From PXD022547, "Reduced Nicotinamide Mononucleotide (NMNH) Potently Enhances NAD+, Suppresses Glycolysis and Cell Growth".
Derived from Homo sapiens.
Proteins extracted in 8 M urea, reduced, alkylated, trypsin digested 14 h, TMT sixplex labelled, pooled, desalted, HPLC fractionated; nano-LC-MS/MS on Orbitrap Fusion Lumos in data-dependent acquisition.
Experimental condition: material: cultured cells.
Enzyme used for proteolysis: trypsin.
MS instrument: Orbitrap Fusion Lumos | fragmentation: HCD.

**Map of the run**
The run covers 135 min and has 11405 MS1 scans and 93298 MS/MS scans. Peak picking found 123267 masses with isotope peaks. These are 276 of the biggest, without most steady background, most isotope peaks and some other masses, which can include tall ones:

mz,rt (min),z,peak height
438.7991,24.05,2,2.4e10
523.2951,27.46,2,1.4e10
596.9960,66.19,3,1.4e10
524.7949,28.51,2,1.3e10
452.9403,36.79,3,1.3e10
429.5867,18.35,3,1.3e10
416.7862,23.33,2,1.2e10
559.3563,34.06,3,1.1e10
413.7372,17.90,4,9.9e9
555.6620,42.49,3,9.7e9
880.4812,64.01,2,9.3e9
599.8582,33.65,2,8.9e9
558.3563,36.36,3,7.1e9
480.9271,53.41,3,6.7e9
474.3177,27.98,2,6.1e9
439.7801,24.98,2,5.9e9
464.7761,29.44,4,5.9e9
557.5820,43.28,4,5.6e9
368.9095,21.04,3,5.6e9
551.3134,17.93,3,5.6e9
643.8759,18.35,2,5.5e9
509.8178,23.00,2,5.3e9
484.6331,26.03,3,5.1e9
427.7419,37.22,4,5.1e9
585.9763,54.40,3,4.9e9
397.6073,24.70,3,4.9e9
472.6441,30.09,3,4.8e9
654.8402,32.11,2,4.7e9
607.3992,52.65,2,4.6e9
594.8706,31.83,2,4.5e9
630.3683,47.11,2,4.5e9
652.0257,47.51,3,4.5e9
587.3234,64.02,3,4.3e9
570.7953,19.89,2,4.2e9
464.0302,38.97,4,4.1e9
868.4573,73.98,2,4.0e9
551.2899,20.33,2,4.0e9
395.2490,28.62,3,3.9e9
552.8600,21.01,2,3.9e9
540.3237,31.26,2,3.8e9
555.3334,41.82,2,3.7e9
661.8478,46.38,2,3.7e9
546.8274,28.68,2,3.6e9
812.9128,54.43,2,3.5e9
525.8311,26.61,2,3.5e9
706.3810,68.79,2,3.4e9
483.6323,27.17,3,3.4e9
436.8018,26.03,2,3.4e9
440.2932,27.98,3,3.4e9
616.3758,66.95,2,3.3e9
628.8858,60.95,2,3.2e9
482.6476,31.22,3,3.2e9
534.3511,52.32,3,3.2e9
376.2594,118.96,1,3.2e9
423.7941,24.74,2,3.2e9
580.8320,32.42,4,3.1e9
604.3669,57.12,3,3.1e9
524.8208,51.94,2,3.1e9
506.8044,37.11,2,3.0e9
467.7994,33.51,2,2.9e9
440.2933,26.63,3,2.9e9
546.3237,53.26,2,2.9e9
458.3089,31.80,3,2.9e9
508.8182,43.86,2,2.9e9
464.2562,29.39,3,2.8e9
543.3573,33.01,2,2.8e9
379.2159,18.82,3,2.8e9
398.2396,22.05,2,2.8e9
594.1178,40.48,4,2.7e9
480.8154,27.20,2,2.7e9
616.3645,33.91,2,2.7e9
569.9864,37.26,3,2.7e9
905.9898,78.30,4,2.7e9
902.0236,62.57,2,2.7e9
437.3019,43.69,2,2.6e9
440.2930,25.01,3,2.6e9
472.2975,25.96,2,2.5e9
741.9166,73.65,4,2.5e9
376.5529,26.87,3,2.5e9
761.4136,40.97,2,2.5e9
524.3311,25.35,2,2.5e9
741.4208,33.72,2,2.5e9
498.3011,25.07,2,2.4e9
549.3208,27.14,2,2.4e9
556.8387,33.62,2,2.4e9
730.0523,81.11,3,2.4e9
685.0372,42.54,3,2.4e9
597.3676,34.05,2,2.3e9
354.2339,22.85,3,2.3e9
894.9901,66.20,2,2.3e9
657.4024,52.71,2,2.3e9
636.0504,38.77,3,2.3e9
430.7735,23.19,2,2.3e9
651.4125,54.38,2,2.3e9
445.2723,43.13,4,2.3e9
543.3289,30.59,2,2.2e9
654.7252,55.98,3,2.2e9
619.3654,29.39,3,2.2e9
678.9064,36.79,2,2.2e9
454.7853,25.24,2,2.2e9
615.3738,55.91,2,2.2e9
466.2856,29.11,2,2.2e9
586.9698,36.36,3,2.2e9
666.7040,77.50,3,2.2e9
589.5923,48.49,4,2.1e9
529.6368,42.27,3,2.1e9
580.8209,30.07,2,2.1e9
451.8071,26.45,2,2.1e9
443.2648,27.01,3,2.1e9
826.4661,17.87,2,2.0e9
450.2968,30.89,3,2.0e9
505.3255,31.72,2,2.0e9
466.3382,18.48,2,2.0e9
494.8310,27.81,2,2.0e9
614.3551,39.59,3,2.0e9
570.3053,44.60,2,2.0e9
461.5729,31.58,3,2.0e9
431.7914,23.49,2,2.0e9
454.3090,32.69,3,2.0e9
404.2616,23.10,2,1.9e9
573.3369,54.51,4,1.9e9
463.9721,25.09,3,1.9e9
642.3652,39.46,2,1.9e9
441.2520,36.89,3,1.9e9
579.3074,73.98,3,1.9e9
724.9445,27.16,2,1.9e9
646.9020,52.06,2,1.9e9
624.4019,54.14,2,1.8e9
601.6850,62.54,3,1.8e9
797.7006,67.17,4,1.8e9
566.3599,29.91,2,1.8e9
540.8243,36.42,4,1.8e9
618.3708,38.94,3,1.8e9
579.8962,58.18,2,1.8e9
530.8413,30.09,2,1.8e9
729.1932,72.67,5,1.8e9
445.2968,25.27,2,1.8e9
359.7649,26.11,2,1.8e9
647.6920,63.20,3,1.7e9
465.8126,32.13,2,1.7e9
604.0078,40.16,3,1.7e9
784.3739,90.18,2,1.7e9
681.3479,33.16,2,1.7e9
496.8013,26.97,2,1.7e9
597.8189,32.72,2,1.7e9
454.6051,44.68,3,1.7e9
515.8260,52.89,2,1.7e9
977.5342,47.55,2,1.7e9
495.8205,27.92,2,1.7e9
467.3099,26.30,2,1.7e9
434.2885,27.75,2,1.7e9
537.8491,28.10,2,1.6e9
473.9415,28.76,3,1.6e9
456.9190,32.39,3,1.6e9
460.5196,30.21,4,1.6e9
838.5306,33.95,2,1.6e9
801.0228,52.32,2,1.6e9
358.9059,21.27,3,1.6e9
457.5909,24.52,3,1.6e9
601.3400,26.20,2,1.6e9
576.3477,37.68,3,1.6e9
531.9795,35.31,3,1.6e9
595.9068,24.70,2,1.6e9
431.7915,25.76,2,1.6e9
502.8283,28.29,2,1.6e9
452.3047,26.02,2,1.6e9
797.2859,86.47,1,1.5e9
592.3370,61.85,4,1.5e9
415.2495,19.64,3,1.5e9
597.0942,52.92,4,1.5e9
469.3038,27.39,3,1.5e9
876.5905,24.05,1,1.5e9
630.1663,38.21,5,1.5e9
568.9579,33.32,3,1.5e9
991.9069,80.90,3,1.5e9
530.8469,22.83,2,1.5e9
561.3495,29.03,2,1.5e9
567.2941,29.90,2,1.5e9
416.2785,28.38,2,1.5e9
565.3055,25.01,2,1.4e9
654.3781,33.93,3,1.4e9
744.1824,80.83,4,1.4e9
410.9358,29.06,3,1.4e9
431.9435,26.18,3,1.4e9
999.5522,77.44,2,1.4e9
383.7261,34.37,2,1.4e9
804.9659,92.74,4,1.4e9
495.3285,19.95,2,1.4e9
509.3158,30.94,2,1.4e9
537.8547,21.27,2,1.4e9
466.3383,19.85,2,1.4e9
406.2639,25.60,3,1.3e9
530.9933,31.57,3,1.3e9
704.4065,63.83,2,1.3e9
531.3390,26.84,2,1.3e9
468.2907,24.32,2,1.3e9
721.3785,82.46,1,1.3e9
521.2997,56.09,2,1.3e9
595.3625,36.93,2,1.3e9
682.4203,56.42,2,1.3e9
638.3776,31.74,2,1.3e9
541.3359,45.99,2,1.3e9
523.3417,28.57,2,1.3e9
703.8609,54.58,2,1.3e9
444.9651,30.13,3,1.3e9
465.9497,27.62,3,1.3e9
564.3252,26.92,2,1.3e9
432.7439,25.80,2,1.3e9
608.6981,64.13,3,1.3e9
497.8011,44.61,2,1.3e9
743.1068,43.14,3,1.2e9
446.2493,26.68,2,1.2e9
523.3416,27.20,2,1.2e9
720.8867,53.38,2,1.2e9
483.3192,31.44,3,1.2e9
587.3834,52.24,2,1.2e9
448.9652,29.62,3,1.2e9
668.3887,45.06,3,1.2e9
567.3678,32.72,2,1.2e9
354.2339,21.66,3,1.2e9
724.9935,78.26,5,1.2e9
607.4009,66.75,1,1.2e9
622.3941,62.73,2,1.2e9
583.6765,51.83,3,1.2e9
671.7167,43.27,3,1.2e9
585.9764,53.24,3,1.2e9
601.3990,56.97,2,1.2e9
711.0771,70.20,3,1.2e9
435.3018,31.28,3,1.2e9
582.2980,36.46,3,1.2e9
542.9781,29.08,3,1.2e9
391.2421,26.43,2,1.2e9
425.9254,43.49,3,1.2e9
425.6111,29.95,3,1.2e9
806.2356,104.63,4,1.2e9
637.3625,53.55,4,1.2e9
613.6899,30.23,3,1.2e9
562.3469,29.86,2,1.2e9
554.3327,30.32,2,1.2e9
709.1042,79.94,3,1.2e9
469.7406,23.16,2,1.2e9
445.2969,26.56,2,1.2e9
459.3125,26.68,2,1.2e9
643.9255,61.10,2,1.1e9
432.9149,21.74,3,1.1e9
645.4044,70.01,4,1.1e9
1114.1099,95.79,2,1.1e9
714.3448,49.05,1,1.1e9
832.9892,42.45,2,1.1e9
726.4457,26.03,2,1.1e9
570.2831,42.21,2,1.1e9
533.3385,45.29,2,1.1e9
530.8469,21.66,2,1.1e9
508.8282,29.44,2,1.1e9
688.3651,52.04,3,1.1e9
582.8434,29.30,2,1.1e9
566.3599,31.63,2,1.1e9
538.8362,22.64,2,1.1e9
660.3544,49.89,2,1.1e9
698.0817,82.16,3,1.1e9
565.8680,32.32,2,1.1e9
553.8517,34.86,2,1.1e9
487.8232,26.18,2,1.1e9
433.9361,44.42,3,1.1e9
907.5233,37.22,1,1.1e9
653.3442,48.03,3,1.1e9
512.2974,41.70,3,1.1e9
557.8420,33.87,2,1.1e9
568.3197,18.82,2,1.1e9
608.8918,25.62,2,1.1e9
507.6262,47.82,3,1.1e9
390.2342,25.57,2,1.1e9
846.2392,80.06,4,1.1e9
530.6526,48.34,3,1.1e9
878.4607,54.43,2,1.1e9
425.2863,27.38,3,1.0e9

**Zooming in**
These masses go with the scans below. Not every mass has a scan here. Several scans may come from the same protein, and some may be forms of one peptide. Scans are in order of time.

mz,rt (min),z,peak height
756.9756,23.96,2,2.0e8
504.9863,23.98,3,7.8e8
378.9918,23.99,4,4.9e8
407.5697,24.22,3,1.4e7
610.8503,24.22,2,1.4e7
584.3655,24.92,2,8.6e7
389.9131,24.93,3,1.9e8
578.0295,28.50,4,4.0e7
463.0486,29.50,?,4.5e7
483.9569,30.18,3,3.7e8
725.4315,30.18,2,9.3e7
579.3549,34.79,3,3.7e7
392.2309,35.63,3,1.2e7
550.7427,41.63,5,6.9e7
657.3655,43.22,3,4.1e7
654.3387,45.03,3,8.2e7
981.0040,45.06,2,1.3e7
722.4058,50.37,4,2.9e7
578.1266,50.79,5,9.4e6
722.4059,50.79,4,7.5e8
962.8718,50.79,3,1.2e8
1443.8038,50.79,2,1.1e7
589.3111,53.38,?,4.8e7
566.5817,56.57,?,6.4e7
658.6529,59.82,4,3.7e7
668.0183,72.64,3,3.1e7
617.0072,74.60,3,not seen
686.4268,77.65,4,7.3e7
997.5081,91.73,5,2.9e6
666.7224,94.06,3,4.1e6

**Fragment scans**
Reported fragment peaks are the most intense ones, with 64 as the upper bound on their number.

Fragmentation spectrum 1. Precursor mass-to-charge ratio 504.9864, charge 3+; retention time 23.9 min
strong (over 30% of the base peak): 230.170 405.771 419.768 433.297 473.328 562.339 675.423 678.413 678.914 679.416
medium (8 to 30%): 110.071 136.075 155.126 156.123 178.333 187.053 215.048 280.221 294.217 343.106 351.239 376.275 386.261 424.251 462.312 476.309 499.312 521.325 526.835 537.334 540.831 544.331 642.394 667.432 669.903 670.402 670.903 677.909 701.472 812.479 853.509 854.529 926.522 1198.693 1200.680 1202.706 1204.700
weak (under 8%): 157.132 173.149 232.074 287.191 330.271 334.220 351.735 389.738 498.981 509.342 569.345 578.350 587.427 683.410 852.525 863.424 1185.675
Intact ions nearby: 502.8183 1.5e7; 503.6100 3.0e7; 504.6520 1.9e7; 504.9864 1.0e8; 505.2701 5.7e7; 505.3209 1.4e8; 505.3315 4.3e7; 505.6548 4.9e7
Fragment matches:
y1	376.275
y2	433.297
y3	562.339
y4	675.423
y5	812.479
y6	926.522
b1	587.427
b1²⁺	294.217
b2	701.472
b2²⁺	351.239
b3²⁺	419.768
b4²⁺	476.309
b5²⁺	540.831
b6²⁺	569.345
y3-H2O	544.331
parent-H2O³⁺	498.981
parent-NH3³⁺	499.312
immonium H	110.071
cleaved tag	230.170
Likeliest peptide: [TMT6plex]-K[TMT6plex]NHLEGK[TMT6plex]
Estimated confidence: 0.99

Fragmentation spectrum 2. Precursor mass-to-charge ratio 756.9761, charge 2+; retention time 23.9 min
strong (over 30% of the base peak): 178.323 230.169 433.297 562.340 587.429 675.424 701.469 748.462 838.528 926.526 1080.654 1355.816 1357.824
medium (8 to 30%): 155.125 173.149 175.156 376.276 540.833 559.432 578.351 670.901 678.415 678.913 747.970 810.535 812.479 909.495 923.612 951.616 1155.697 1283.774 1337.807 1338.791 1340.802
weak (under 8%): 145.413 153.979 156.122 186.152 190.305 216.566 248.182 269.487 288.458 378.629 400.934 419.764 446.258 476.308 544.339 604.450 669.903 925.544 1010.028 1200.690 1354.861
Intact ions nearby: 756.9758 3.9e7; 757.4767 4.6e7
Same neutral mass as scan 1, at another charge and at about the same time. Recurring here: scan 1's b4²⁺, b5²⁺, y1, y2, y3, y4, y5 and y6.
Fragment matches:
y1	376.276
y2	433.297
y3	562.340
y4	675.424
y5	812.479
y6	926.526
b1	587.429
b2	701.469
b3	838.528
b4	951.616
b4²⁺	476.308
b5	1080.654
b5²⁺	540.833
y6-NH3	909.495
a1	559.432
a3	810.535
parent-H2O²⁺	747.970
parent-NH3²⁺	748.462
cleaved tag	230.169
Likeliest peptide: [TMT6plex]-K[TMT6plex]NHLEGK[TMT6plex]
Estimated confidence: 0.99

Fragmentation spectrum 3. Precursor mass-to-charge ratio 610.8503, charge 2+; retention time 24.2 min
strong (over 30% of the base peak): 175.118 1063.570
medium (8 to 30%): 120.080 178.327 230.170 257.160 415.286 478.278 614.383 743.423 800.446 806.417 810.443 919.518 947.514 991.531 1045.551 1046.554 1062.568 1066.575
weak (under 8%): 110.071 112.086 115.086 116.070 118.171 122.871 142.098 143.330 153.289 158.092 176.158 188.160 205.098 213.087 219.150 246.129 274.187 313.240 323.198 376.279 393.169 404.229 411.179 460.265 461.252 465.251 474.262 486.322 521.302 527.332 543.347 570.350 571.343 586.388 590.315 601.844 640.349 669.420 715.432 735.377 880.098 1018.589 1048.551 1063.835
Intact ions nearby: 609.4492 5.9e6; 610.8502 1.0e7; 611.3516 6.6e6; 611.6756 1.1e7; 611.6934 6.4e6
Fragment matches:
y1	175.118
y2	274.187
y4	478.278
y7	735.377
y8	806.417
b2	415.286
b3	486.322
b4	543.347
b5	614.383
b6	743.423
b7	800.446
b8	947.514
b8²⁺	474.262
y1-NH3	158.092
y2-NH3	257.160
y3-NH3	404.229
y4-H2O	460.265
y4-NH3	461.252
b8-H2O²⁺	465.251
a5	586.388
a6	715.432
a8	919.518
parent-H2O²⁺	601.844
immonium R-NH3	112.086
immonium F	120.080
cleaved tag	230.170
Likeliest peptide: GK[TMT6plex]AGAEGFVR
Estimated confidence: 0.99

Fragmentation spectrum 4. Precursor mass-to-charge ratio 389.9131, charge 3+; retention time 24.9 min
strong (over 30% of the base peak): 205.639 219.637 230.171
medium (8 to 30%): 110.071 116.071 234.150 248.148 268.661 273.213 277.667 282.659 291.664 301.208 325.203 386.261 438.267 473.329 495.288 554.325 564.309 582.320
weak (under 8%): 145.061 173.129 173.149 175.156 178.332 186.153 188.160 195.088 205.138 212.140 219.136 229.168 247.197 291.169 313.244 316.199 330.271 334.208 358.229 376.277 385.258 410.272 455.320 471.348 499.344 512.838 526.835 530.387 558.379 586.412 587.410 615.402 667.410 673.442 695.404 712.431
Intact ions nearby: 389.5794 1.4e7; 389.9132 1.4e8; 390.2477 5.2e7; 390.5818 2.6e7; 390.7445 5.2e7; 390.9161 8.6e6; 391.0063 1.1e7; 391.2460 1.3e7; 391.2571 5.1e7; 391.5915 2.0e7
Fragment matches:
y1	116.071
y2	473.329
y3	586.412
y4	673.442
b1	301.208
b2	438.267
b2²⁺	219.637
b3	495.288
b3²⁺	248.148
b4	582.320
b4²⁺	291.664
b5	695.404
b6²⁺	526.835
y2-H2O	455.320
b4-H2O	564.309
b4-H2O²⁺	282.659
a1	273.213
a2	410.272
a4	554.325
a5	667.410
int GS	145.061
int HG	195.088
int LK[TMT6plex]	471.348
int SLK[TMT6plex]	558.379
int GSLK[TMT6plex]	615.402
immonium H	110.071
cleaved tag	230.171
Likeliest peptide: [TMT6plex]-AHGSLK[TMT6plex]P
Estimated confidence: 0.99

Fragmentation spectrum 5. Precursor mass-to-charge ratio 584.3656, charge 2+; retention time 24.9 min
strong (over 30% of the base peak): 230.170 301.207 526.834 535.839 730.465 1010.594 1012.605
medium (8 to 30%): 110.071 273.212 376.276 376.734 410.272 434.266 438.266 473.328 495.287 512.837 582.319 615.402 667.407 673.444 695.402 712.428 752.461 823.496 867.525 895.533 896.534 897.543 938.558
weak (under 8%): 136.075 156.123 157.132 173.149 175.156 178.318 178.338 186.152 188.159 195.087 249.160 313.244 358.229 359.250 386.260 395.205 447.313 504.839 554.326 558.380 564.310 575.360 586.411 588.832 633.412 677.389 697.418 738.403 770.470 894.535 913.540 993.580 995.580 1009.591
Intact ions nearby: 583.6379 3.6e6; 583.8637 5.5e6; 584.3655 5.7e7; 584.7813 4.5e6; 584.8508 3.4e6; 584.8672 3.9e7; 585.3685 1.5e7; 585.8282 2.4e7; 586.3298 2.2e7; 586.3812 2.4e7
The same neutral mass as scan 4, at another charge and at about the same time. Recurring here: that scan's b2, b3, b4, b5, b6²⁺, y2, y3 and y4.
Fragment matches:
y2	473.328
y3	586.411
y4	673.444
y5	730.465
y6	867.525
y6²⁺	434.266
b1	301.207
b2	438.266
b3	495.287
b4	582.319
b5	695.402
b6²⁺	526.834
b4-H2O	564.310
b5-H2O	677.389
a1	273.212
a2	410.272
a4	554.326
a5	667.407
parent-H2O²⁺	575.360
int HG	195.087
int HGSL	395.205
int SLK[TMT6plex]	558.380
int GSLK[TMT6plex]	615.402
immonium H	110.071
cleaved tag	230.170
Likeliest peptide: [TMT6plex]-AHGSLK[TMT6plex]P
Estimated confidence: 0.99

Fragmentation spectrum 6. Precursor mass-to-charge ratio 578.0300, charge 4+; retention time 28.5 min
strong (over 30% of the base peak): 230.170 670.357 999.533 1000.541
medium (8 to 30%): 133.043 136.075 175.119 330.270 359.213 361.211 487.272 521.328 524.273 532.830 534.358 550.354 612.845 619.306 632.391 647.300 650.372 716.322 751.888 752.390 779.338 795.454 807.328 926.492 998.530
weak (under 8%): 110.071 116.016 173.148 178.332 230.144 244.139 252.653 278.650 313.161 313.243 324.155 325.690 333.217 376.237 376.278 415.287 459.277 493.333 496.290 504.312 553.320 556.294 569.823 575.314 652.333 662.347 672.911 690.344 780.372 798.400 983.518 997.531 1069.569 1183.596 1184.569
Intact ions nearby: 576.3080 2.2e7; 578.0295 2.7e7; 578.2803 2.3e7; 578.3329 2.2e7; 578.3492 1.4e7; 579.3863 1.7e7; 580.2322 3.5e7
Fragment matches:
y1	175.119
y5	553.320
y6	650.372
y6²⁺	325.690
y7²⁺	504.312
y8²⁺	532.830
y9²⁺	612.845
y10²⁺	670.357
y11²⁺	751.888
b1	359.213
b2	487.272
b3	647.300
b4	807.328
a2	459.277
a3	619.306
a4	779.338
int C[Carbamidomethyl]GK[TMT6plex]	575.314
int N[Deamidated]C[Carbamidomethyl]GK[TMT6plex]	690.344
immonium H	110.071
immonium C(cam)	133.043
immonium Y	136.075
cleaved tag	230.170
y11²⁺ M+1	752.390
Likeliest peptide: [TMT6plex]-EQC[Carbamidomethyl]C[Carbamidomethyl]YN[Deamidated]C[Carbamidomethyl]GK[TMT6plex]PGHLAR
Estimated confidence: 0.99

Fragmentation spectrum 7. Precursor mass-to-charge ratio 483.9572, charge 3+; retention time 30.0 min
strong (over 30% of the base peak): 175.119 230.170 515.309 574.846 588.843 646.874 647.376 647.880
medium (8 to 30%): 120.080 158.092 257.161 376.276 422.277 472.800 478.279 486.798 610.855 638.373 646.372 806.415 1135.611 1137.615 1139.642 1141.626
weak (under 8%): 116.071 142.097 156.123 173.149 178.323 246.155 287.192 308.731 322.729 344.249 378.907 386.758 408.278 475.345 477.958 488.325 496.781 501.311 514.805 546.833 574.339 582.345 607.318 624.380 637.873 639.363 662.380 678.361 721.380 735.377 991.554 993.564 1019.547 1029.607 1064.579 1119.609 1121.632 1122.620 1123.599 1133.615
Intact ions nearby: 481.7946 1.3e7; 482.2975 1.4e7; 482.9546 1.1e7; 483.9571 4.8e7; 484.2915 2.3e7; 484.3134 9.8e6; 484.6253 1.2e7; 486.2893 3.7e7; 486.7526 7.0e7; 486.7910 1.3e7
Against scan 3, this peptide measures about 229.16 Da heavier. Recurring here: scan 3's y1, y4, y7 and y8. Shifted by that mass, divided by the ion's charge: scan 3's b7 to 1029.607, b8²⁺ to 588.843.
Fragment matches:
y1	175.119
y4	478.279
y5	607.318
y6	678.361
y7	735.377
y8	806.415
y9²⁺	582.345
b1	287.192
b2²⁺	322.729
b4²⁺	386.758
b5²⁺	422.277
b6²⁺	486.798
b7	1029.607
b7²⁺	515.309
b8²⁺	588.843
b9²⁺	638.373
y1-NH3	158.092
y2-NH3	257.161
parent-H2O³⁺	477.958
immonium F	120.080
cleaved tag	230.170
Likeliest peptide: [TMT6plex]-GK[TMT6plex]AGAEGFVR
Estimated confidence: 0.99

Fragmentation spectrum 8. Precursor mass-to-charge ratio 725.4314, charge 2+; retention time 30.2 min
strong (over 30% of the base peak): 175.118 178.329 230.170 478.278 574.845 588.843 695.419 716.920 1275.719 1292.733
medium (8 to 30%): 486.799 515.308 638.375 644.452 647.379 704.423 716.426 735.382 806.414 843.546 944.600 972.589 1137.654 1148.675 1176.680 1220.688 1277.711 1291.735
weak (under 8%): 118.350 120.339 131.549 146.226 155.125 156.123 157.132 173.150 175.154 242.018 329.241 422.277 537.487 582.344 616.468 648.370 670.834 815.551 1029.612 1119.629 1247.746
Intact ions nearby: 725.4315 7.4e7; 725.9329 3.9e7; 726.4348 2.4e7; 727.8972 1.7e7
The same neutral mass as scan 7, in a different charge state and at about the same time. Shared peaks include scan 7's b7²⁺, b8²⁺, b9²⁺, y1, y4, y7, y8 and y9²⁺.
Fragment matches:
y1	175.118
y4	478.278
y7	735.382
y8	806.414
y9²⁺	582.344
b2	644.452
b5	843.546
b5²⁺	422.277
b6	972.589
b6²⁺	486.799
b7	1029.612
b7²⁺	515.308
b8	1176.680
b8²⁺	588.843
b9²⁺	638.375
a5	815.551
a6	944.600
parent-H2O²⁺	716.426
parent-NH3²⁺	716.920
cleaved tag	230.170
Likeliest peptide: [TMT6plex]-GK[TMT6plex]AGAEGFVR
Estimated confidence: 0.99

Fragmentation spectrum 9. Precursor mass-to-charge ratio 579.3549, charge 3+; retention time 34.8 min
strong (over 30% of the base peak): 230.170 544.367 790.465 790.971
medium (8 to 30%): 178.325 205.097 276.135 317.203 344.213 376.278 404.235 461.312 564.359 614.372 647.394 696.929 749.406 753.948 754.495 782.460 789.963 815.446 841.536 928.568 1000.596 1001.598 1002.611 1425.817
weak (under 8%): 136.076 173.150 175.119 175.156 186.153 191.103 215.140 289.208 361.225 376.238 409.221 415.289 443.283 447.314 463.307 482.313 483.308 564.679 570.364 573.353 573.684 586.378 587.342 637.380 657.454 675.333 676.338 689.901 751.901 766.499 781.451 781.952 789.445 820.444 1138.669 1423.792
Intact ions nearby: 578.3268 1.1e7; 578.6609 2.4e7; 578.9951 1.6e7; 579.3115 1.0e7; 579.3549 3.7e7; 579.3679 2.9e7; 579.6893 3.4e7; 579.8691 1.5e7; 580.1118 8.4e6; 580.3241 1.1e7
Fragment matches:
y1	376.278
y2	463.307
y3	564.359
y4²⁺	461.312
y8²⁺	647.394
y9²⁺	696.929
b1	344.213
b2	443.283
b4	587.342
b6	815.446
b8²⁺	637.380
a2	415.289
parent-H2O³⁺	573.353
parent-NH3³⁺	573.684
cleaved tag	230.170
Likeliest peptide: [TMT6plex]-NVGSLDK[TMT6plex]TSK[TMT6plex]
Estimated confidence: 0.99

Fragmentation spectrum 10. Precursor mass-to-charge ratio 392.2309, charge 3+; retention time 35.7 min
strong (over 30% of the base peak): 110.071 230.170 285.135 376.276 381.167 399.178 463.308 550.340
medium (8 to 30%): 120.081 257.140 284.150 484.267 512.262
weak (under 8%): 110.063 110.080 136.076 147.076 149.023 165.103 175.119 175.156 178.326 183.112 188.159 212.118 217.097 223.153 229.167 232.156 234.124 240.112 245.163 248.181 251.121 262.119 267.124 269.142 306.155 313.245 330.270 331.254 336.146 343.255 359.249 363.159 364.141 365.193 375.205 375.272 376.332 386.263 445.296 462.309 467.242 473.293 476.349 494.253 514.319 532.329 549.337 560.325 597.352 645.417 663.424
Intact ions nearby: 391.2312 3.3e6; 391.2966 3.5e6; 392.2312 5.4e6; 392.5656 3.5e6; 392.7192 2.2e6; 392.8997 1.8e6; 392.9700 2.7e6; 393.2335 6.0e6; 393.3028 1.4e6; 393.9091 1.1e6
Fragment matches:
y1	376.276
y2	463.308
y2²⁺	232.156
y3	550.340
y4	663.424
b2	285.135
b3	399.178
b4	512.262
y1-NH3	359.249
y2-H2O	445.296
y2-H2O²⁺	223.153
y3-H2O	532.329
y4-H2O	645.417
b2-H2O	267.124
b3-H2O	381.167
b4-H2O	494.253
a2	257.140
a4	484.267
int FN-CO	234.124
int FN	262.119
int FNL	375.205
immonium H	110.071
immonium F	120.081
cleaved tag	230.170
Likeliest peptide: HFNLLSSK[TMT6plex]
Estimated confidence: 0.99

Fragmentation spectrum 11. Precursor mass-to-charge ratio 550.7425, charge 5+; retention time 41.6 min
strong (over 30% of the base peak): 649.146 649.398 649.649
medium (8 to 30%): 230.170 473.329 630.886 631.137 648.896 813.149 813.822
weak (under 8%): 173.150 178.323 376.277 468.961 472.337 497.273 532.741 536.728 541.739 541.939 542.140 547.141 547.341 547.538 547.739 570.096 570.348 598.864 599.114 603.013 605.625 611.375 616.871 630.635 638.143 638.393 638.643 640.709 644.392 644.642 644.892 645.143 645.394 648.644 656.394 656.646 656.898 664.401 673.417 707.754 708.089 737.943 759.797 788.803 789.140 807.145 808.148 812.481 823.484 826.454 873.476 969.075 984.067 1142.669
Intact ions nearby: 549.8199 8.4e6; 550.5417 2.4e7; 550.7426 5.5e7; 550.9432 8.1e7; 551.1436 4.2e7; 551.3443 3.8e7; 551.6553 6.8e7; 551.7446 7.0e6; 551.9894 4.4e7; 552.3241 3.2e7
Fragment matches:
y1	376.277
y2	473.329
y4²⁺	472.337
y6²⁺	616.871
y7²⁺	673.417
y8²⁺	737.943
y9³⁺	611.375
b6³⁺	468.961
b9³⁺	603.013
b10³⁺	640.709
b11³⁺	759.797
y7-H2O²⁺	664.401
parent-H2O⁵⁺	547.141
parent-NH3⁵⁺	547.341
cleaved tag	230.170
parent-NH3⁵⁺ M+1	547.538
parent-NH3⁵⁺ M+2	547.739
Likeliest peptide: [TMT6plex]-TTEK[TMT6plex]K[TMT6plex]ELC[Carbamidomethyl]ELK[TMT6plex]PK[TMT6plex]
Estimated confidence: 0.90

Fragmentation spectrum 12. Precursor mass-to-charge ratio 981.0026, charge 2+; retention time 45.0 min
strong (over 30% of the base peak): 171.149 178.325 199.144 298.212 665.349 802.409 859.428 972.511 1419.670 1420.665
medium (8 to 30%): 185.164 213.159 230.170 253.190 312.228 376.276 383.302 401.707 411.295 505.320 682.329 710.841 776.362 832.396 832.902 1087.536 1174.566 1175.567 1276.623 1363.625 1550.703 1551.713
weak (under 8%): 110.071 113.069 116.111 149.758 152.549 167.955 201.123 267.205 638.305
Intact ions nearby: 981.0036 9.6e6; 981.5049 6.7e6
Fragment matches:
y1	376.276
y2	505.320
y3	665.349
y4	802.409
y5	859.428
y6	972.511
y7	1087.536
y8	1174.566
y9²⁺	638.305
y11	1419.670
y12	1550.703
y13²⁺	832.396
b2	199.144
b3	298.212
b4	411.295
a2	171.149
a4	383.302
int VL-CO	185.164
int VL	213.159
int VVL	312.228
immonium H	110.071
cleaved tag	230.170
y13²⁺ M+1	832.902
y8 M+1	1175.567
y11 M+1	1420.665
y12 M+1	1551.713
Likeliest peptide: VVVLMGSTSDLGHC[Carbamidomethyl]EK[TMT6plex]
Estimated confidence: 0.99

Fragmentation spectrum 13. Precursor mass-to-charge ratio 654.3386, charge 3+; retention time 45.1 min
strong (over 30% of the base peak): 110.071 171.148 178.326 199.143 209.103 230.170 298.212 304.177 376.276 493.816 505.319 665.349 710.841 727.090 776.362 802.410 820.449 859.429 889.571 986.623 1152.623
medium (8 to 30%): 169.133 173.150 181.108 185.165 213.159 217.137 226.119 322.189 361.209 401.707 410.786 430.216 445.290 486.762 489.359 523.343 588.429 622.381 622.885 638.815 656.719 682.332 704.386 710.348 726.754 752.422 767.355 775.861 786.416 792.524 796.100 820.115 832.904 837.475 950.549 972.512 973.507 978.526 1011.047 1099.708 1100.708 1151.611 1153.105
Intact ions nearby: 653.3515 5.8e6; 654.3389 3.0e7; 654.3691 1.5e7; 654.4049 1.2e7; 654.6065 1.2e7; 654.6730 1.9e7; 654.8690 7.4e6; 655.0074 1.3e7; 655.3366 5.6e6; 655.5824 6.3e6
The same neutral mass as scan 12, at another charge and at about the same time. The peaks in common include scan 12's b2, b3, y1, y2, y3, y4, y5 and y6.
Fragment matches:
y1	376.276
y2	505.319
y3	665.349
y4	802.410
y4²⁺	401.707
y5	859.429
y5²⁺	430.216
y6	972.512
y6²⁺	486.762
y11²⁺	710.348
y12²⁺	775.861
b2	199.143
b3	298.212
y12-NH3²⁺	767.355
a2	171.148
immonium H	110.071
cleaved tag	230.170
Likeliest peptide: VVVLMGSTSDLGHC[Carbamidomethyl]EK[TMT6plex]
Estimated confidence: 0.99

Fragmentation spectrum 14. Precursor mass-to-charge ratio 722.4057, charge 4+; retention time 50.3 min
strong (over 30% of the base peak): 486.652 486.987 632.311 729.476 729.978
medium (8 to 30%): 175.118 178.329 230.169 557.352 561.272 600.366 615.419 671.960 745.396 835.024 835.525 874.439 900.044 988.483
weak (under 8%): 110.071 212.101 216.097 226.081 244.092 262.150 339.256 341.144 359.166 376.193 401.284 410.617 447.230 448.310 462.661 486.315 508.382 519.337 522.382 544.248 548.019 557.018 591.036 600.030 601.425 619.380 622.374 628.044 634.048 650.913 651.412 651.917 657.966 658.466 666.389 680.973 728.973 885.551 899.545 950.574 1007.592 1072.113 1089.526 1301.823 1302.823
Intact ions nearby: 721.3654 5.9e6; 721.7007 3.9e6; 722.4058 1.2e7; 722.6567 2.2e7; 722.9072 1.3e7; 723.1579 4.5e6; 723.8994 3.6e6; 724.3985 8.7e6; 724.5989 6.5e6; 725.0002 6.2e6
Fragment matches:
y1	175.118
y2	262.150
y3	376.193
y4	447.230
y5	561.272
y6	632.311
y7	745.396
y8	874.439
y9	988.483
y10	1089.526
b3²⁺	522.382
b4²⁺	615.419
b4³⁺	410.617
b5²⁺	671.960
b5³⁺	448.310
b6²⁺	729.476
b6³⁺	486.652
b8²⁺	835.024
b8³⁺	557.018
b9²⁺	899.545
b9³⁺	600.030
y3-NH3	359.166
y5-NH3	544.248
int PN	212.101
int TN	216.097
int NE-H2O	226.081
int NE	244.092
int PNE	341.144
cleaved tag	230.169
b6³⁺ M+1	486.987
b9³⁺ M+1	600.366
b6²⁺ M+1	729.978
b8²⁺ M+1	835.525
b9²⁺ M+1	900.044
Likeliest peptide: [TMT6plex]-K[TMT6plex]K[TMT6plex]VWLDPNETNEIANANSR
Estimated confidence: 0.99

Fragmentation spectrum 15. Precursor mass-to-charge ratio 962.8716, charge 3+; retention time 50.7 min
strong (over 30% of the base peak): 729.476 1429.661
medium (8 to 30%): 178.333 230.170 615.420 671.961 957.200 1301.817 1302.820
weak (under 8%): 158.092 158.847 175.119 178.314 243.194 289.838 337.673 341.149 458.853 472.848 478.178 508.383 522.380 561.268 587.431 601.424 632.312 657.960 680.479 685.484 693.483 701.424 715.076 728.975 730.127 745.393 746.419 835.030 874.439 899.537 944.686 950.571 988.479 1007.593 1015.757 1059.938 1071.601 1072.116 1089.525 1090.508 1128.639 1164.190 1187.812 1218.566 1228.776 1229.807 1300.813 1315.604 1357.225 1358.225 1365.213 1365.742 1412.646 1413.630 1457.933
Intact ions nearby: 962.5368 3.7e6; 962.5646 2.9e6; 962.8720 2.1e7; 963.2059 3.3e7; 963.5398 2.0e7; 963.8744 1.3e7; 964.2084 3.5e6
The same neutral mass as scan 14, at another charge and at about the same time. The peaks in common include that scan's b9²⁺, y1, y5, y6, y7, y8, y9 and y10.
Fragment matches:
y1	175.119
y5	561.268
y6	632.312
y7	745.393
y8	874.439
y9	988.479
y10	1089.525
y11	1218.566
y13	1429.661
b1	587.431
b2	944.686
b2²⁺	472.848
b3²⁺	522.380
b4²⁺	615.420
b5²⁺	671.961
b6	1457.933
b6²⁺	729.476
b8²⁺	835.030
b9²⁺	899.537
b12²⁺	1071.601
y1-NH3	158.092
y12-NH3	1315.604
y13-NH3	1412.646
a3	1015.757
parent-NH3³⁺	957.200
cleaved tag	230.170
Likeliest peptide: [TMT6plex]-K[TMT6plex]K[TMT6plex]VWLDPNETNEIANANSR
Estimated confidence: 0.99

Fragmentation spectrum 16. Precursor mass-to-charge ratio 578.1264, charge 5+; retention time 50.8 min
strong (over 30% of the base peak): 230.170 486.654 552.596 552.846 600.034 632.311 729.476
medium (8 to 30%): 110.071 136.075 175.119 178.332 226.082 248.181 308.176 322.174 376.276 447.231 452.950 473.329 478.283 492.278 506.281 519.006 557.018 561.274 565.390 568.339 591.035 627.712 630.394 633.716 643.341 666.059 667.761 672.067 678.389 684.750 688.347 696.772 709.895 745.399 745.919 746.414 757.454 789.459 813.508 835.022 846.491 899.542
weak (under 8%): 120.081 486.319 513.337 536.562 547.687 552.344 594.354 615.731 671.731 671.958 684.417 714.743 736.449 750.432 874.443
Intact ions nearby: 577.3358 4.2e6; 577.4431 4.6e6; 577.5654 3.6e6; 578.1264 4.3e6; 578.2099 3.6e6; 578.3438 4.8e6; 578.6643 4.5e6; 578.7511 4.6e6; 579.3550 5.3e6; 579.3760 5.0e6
Same neutral mass as scan 14, in a different charge state and at about the same time. Shared peaks include scan 14's b9²⁺, b9³⁺, y1, y4, y5, y6, y7 and y8.
Fragment matches:
y1	175.119
y4	447.231
y5	561.274
y6	632.311
y7	745.399
y8	874.443
b5²⁺	671.958
b6²⁺	729.476
b6³⁺	486.654
b7³⁺	519.006
b8²⁺	835.022
b8³⁺	557.018
b9²⁺	899.542
b9³⁺	600.034
b10³⁺	633.716
b11³⁺	671.731
b12³⁺	714.743
cleaved tag	230.170
b11³⁺ M+1	672.067
Likeliest peptide: [TMT6plex]-K[TMT6plex]K[TMT6plex]VWLDPNETNEIANANSR
Estimated confidence: 0.99

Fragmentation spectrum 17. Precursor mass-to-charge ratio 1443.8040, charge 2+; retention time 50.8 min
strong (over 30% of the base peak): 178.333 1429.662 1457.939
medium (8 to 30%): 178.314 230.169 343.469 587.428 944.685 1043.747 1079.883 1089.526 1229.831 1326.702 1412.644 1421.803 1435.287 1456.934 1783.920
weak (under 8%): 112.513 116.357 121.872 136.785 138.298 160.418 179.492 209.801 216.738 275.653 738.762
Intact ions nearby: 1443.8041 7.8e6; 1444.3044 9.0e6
Same neutral mass as scan 15, in a different charge state and at about the same time. The peaks in common include that scan's b1, b2, b6, y10 and y13.
Fragment matches:
y10	1089.526
y13	1429.662
b1	587.428
b2	944.685
b3	1043.747
b4	1229.831
b6	1457.939
y13-NH3	1412.644
parent-NH3²⁺	1435.287
cleaved tag	230.169
Likeliest peptide: [TMT6plex]-K[TMT6plex]K[TMT6plex]VWLDPNETNEIANANSR
Estimated confidence: 0.90

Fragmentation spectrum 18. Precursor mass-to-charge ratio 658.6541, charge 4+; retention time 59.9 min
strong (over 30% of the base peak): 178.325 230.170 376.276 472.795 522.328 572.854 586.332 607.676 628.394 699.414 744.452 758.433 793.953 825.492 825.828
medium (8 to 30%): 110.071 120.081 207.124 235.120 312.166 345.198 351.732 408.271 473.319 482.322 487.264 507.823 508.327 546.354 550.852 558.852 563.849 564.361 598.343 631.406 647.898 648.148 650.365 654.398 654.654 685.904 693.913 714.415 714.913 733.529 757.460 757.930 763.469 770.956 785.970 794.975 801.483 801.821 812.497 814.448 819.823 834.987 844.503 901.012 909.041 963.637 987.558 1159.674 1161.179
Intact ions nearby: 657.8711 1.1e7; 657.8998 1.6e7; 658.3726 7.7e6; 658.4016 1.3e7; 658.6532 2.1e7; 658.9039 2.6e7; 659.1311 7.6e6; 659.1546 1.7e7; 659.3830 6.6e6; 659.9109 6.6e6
Fragment matches:
y1	376.276
y2	733.529
y4	963.637
y4²⁺	482.322
y5²⁺	546.354
y7²⁺	631.406
y9²⁺	744.452
y10²⁺	794.975
y11²⁺	844.503
y12²⁺	909.041
b1	345.198
b3²⁺	408.271
b4²⁺	472.795
b5²⁺	522.328
b6²⁺	572.854
b8²⁺	685.904
b9²⁺	714.415
b10²⁺	770.956
b11²⁺	834.987
y10-H2O²⁺	785.970
b6-H2O²⁺	563.849
parent-NH3⁴⁺	654.398
cleaved tag	230.170
parent-NH3⁴⁺ M+1	654.654
b9²⁺ M+1	714.913
Likeliest peptide: [TMT6plex]-DLK[TMT6plex]EVTPEGLQMVK[TMT6plex]K[TMT6plex]
Estimated confidence: 0.99
Further peaks fit a co-eluting peptide: [TMT6plex]-AEVQK[TMT6plex]LQMEAPHIIVGTPGR, charge 4, m/z 658.88; its peaks: y5 487.264, y6 586.332, y7 699.414, y8 812.497

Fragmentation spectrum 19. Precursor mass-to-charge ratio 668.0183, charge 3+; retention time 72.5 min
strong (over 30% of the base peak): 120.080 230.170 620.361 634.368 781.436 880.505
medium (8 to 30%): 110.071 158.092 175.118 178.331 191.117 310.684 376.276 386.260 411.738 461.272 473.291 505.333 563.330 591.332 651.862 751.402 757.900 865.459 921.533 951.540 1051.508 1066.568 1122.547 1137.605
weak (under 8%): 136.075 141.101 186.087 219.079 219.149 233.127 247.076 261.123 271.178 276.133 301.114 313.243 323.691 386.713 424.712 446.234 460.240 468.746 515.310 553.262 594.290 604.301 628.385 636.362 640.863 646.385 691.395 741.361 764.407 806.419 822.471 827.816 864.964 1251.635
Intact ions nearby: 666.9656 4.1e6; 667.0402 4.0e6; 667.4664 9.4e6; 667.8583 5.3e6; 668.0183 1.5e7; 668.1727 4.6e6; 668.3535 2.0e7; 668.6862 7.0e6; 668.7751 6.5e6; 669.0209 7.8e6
Fragment matches:
y1	175.118
y4	563.330
y5	634.368
y6	781.436
y7	880.505
y8	951.540
y9	1066.568
y10	1137.605
b2	505.333
b3	620.361
b3²⁺	310.684
b4	751.402
b6²⁺	468.746
b7	1051.508
b8	1122.547
y1-NH3	158.092
y2-NH3	271.178
y6-NH3	764.407
b5-NH3²⁺	424.712
b8-NH3²⁺	553.262
int NA	186.087
int DM-CO	219.079
int DM	247.076
int FQ	276.133
int NAD	301.114
int K[TMT6plex]D	473.291
immonium F	120.080
cleaved tag	230.170
Likeliest peptide: FK[TMT6plex]DMNADAVFAFQLR
Estimated confidence: 0.99

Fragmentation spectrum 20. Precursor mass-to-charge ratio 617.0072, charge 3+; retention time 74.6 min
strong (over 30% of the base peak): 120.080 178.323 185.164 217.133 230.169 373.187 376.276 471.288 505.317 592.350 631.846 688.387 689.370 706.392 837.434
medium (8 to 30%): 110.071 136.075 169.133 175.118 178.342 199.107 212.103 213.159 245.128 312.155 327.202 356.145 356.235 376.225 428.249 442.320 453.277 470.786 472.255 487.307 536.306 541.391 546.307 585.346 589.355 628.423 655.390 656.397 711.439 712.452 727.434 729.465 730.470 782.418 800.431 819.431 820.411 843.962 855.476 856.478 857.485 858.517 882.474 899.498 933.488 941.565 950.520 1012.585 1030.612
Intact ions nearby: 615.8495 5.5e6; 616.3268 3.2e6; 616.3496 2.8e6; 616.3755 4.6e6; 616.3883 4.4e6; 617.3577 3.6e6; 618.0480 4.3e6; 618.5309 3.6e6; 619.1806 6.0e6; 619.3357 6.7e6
Fragment matches:
y1	376.276
y2	505.317
y3	592.350
y4	706.392
y5	837.434
y6	950.520
b2	213.159
b3	327.202
b4	428.249
b7	800.431
b8	899.498
b9	1012.585
y2-H2O	487.307
y4-H2O	688.387
y4-NH3	689.370
y5-H2O	819.431
y5-NH3	820.411
y6-NH3	933.488
b7-H2O	782.418
b8-NH3	882.474
a2	185.164
int TP	199.107
int PF-CO	217.133
int PF	245.128
int PFQ	373.187
int PFQV	472.255
immonium F	120.080
cleaved tag	230.169
Likeliest peptide: IVNTPFQVLMNSEK[TMT6plex]
Estimated confidence: 0.99

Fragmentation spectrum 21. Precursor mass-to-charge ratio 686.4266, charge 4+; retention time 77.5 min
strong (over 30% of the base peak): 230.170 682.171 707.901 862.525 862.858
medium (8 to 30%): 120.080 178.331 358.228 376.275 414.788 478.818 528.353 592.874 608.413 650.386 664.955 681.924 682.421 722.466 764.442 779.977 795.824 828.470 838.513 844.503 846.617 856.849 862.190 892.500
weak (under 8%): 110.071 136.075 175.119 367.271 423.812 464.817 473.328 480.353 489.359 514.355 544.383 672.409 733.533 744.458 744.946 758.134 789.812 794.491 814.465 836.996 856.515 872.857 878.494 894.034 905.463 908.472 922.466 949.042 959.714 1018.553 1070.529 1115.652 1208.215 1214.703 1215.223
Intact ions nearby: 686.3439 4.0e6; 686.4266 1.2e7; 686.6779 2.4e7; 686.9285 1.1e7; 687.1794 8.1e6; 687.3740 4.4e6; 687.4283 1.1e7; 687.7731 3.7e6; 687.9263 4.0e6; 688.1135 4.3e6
Fragment matches:
y1	376.275
y2	733.533
y2²⁺	367.271
y3	846.617
y3²⁺	423.812
y4²⁺	480.353
y5²⁺	544.383
y6²⁺	608.413
y7²⁺	664.955
y8²⁺	722.466
y9²⁺	779.977
y10²⁺	844.503
y11²⁺	894.034
y13³⁺	758.134
y14³⁺	795.824
b1	358.228
b3²⁺	414.788
b4²⁺	478.818
b5²⁺	528.353
b6²⁺	592.874
b7²⁺	650.386
b8²⁺	707.901
b9²⁺	764.442
b10²⁺	828.470
b11²⁺	892.500
b12²⁺	949.042
b14³⁺	789.812
parent-H2O⁴⁺	681.924
parent-NH3⁴⁺	682.171
cleaved tag	230.170
parent-NH3⁴⁺ M+1	682.421
Likeliest peptide: [TMT6plex]-QIK[TMT6plex]QVEDDIQQLLK[TMT6plex]K[TMT6plex]
Estimated confidence: 0.99

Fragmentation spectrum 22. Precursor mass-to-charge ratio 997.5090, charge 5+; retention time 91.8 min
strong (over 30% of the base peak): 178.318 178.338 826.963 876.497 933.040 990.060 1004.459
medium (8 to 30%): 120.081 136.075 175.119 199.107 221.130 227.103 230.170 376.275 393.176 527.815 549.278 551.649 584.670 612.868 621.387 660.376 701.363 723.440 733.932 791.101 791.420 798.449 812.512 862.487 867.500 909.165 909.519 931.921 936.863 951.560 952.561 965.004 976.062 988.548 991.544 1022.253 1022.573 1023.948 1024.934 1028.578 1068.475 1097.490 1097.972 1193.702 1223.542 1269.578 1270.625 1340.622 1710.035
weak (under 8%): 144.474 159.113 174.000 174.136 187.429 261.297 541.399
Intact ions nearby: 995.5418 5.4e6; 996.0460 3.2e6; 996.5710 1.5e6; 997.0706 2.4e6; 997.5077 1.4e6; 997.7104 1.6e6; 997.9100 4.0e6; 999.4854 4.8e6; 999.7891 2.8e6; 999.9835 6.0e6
Fragment matches:
y1	175.119
y10	1269.578
y11	1340.622
y15²⁺	931.921
y17²⁺	1023.948
y18²⁺	1097.490
b5²⁺	527.815
b7²⁺	612.868
b9²⁺	733.932
b10²⁺	798.449
b11²⁺	826.963
b11³⁺	551.649
b12²⁺	876.497
b12³⁺	584.670
b13²⁺	933.040
b14²⁺	990.060
b14³⁺	660.376
b12-H2O²⁺	867.500
int PT	199.107
int PE	227.103
immonium F	120.081
immonium Y	136.075
cleaved tag	230.170
Likeliest peptide: [TMT6plex]-MK[TMT6plex]QHAAVLEEGVLNPETTVVAIFPSPMMYAGPTEVQWHC[Carbamidomethyl]R as its M+1 isotope
Estimated confidence: 0.90

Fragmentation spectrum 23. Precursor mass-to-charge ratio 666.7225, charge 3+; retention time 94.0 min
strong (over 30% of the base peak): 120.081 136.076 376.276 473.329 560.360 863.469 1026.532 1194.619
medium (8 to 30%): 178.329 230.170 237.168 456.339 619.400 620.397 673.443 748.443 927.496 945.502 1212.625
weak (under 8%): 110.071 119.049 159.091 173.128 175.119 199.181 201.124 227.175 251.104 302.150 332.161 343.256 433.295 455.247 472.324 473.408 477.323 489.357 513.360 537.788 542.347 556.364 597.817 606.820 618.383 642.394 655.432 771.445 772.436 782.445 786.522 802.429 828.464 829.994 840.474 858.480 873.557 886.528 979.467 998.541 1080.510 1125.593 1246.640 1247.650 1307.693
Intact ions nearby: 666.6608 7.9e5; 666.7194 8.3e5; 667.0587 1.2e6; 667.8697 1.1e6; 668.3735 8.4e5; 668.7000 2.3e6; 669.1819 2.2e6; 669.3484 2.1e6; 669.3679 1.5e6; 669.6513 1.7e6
Fragment matches:
y1	376.276
y2	473.329
y2²⁺	237.168
y3	560.360
y4	673.443
y5	786.522
y6	873.557
y12²⁺	828.464
b1	343.256
b2	456.339
b3	619.400
b4	748.443
b5	863.469
b6	1026.532
b7	1125.593
b8	1212.625
y3-H2O	542.347
y4-H2O	655.432
b8-H2O	1194.619
b9-H2O	1307.693
a6	998.541
int SI-CO	173.128
int IL-CO	199.181
int SI	201.124
int IL	227.175
immonium Y	136.076
cleaved tag	230.170
Likeliest peptide: [TMT6plex]-LIYEDYVSILSPK[TMT6plex]
Estimated confidence: 0.99

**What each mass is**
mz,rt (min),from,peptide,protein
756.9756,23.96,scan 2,[TMT6plex]-K[TMT6plex]NHLEGK[TMT6plex],PAICS
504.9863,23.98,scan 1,[TMT6plex]-K[TMT6plex]NHLEGK[TMT6plex],PAICS
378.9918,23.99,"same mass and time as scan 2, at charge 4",[TMT6plex]-K[TMT6plex]NHLEGK[TMT6plex],PAICS
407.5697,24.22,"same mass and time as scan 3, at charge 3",GK[TMT6plex]AGAEGFVR,HTATIP2
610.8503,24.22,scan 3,GK[TMT6plex]AGAEGFVR,HTATIP2
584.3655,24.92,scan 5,[TMT6plex]-AHGSLK[TMT6plex]P,HTATIP2
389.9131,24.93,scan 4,[TMT6plex]-AHGSLK[TMT6plex]P,HTATIP2
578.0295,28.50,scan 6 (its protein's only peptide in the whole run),[TMT6plex]-EQC[Carbamidomethyl]C[Carbamidomethyl]YN[Deamidated]C[Carbamidomethyl]GK[TMT6plex]PGHLAR,CNBP (rests on one peptide)
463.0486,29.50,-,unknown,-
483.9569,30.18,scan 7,[TMT6plex]-GK[TMT6plex]AGAEGFVR,HTATIP2
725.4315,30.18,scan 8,[TMT6plex]-GK[TMT6plex]AGAEGFVR,HTATIP2
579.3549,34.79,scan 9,[TMT6plex]-NVGSLDK[TMT6plex]TSK[TMT6plex],ISCU
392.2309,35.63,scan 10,HFNLLSSK[TMT6plex],HTATIP2
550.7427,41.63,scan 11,[TMT6plex]-TTEK[TMT6plex]K[TMT6plex]ELC[Carbamidomethyl]ELK[TMT6plex]PK[TMT6plex],CHORDC1
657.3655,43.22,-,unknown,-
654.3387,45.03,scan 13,VVVLMGSTSDLGHC[Carbamidomethyl]EK[TMT6plex],PAICS
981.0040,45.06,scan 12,VVVLMGSTSDLGHC[Carbamidomethyl]EK[TMT6plex],PAICS
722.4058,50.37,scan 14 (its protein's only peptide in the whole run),[TMT6plex]-K[TMT6plex]K[TMT6plex]VWLDPNETNEIANANSR,RPL19 (rests on one peptide)
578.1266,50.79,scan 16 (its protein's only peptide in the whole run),[TMT6plex]-K[TMT6plex]K[TMT6plex]VWLDPNETNEIANANSR,RPL19 (rests on one peptide)
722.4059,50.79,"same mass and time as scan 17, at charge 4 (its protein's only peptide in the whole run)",[TMT6plex]-K[TMT6plex]K[TMT6plex]VWLDPNETNEIANANSR,RPL19 (rests on one peptide)
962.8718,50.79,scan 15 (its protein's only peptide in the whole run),[TMT6plex]-K[TMT6plex]K[TMT6plex]VWLDPNETNEIANANSR,RPL19 (rests on one peptide)
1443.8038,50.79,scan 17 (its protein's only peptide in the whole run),[TMT6plex]-K[TMT6plex]K[TMT6plex]VWLDPNETNEIANANSR,RPL19 (rests on one peptide)
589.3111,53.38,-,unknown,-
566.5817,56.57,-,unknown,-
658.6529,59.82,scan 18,[TMT6plex]-DLK[TMT6plex]EVTPEGLQMVK[TMT6plex]K[TMT6plex],PAICS
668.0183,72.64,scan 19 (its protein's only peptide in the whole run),FK[TMT6plex]DMNADAVFAFQLR,PAPSS1 (rests on one peptide)
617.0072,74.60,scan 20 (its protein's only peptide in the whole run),IVNTPFQVLMNSEK[TMT6plex],TM9SF4 (rests on one peptide)
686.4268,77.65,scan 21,[TMT6plex]-QIK[TMT6plex]QVEDDIQQLLK[TMT6plex]K[TMT6plex],PSMC2
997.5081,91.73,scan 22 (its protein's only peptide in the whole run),[TMT6plex]-MK[TMT6plex]QHAAVLEEGVLNPETTVVAIFPSPMMYAGPTEVQWHC[Carbamidomethyl]R as its M+1 isotope,PAPSS1 (rests on one peptide)
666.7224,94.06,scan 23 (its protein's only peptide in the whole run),[TMT6plex]-LIYEDYVSILSPK[TMT6plex],RGS19 (rests on one peptide)

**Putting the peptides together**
- Scans 1, 2, 12, 13 and 18: 3 peptides of Bifunctional phosphoribosylaminoimidazole carboxylase/phosphoribosylaminoimidazole succinocarboxamide synthetase (PAICS, P22234). These scans cover residues 47-53, 233-247 and 268-283 of its 425 residues.
- Scans 3, 4, 5, 7, 8 and 10: 3 peptides of Protein HTATIP2 (HTATIP2, Q9BUP3). These scans cover residues 97-106, 126-133 and 236-242 of its 242 residues.
- Scans 19 and 22: 2 peptides of Bifunctional 3'-phosphoadenosine 5'-phosphosulfate synthase 1 (PAPSS1, O43252). These scans cover residues 407-421 and 469-508 of its 624 residues.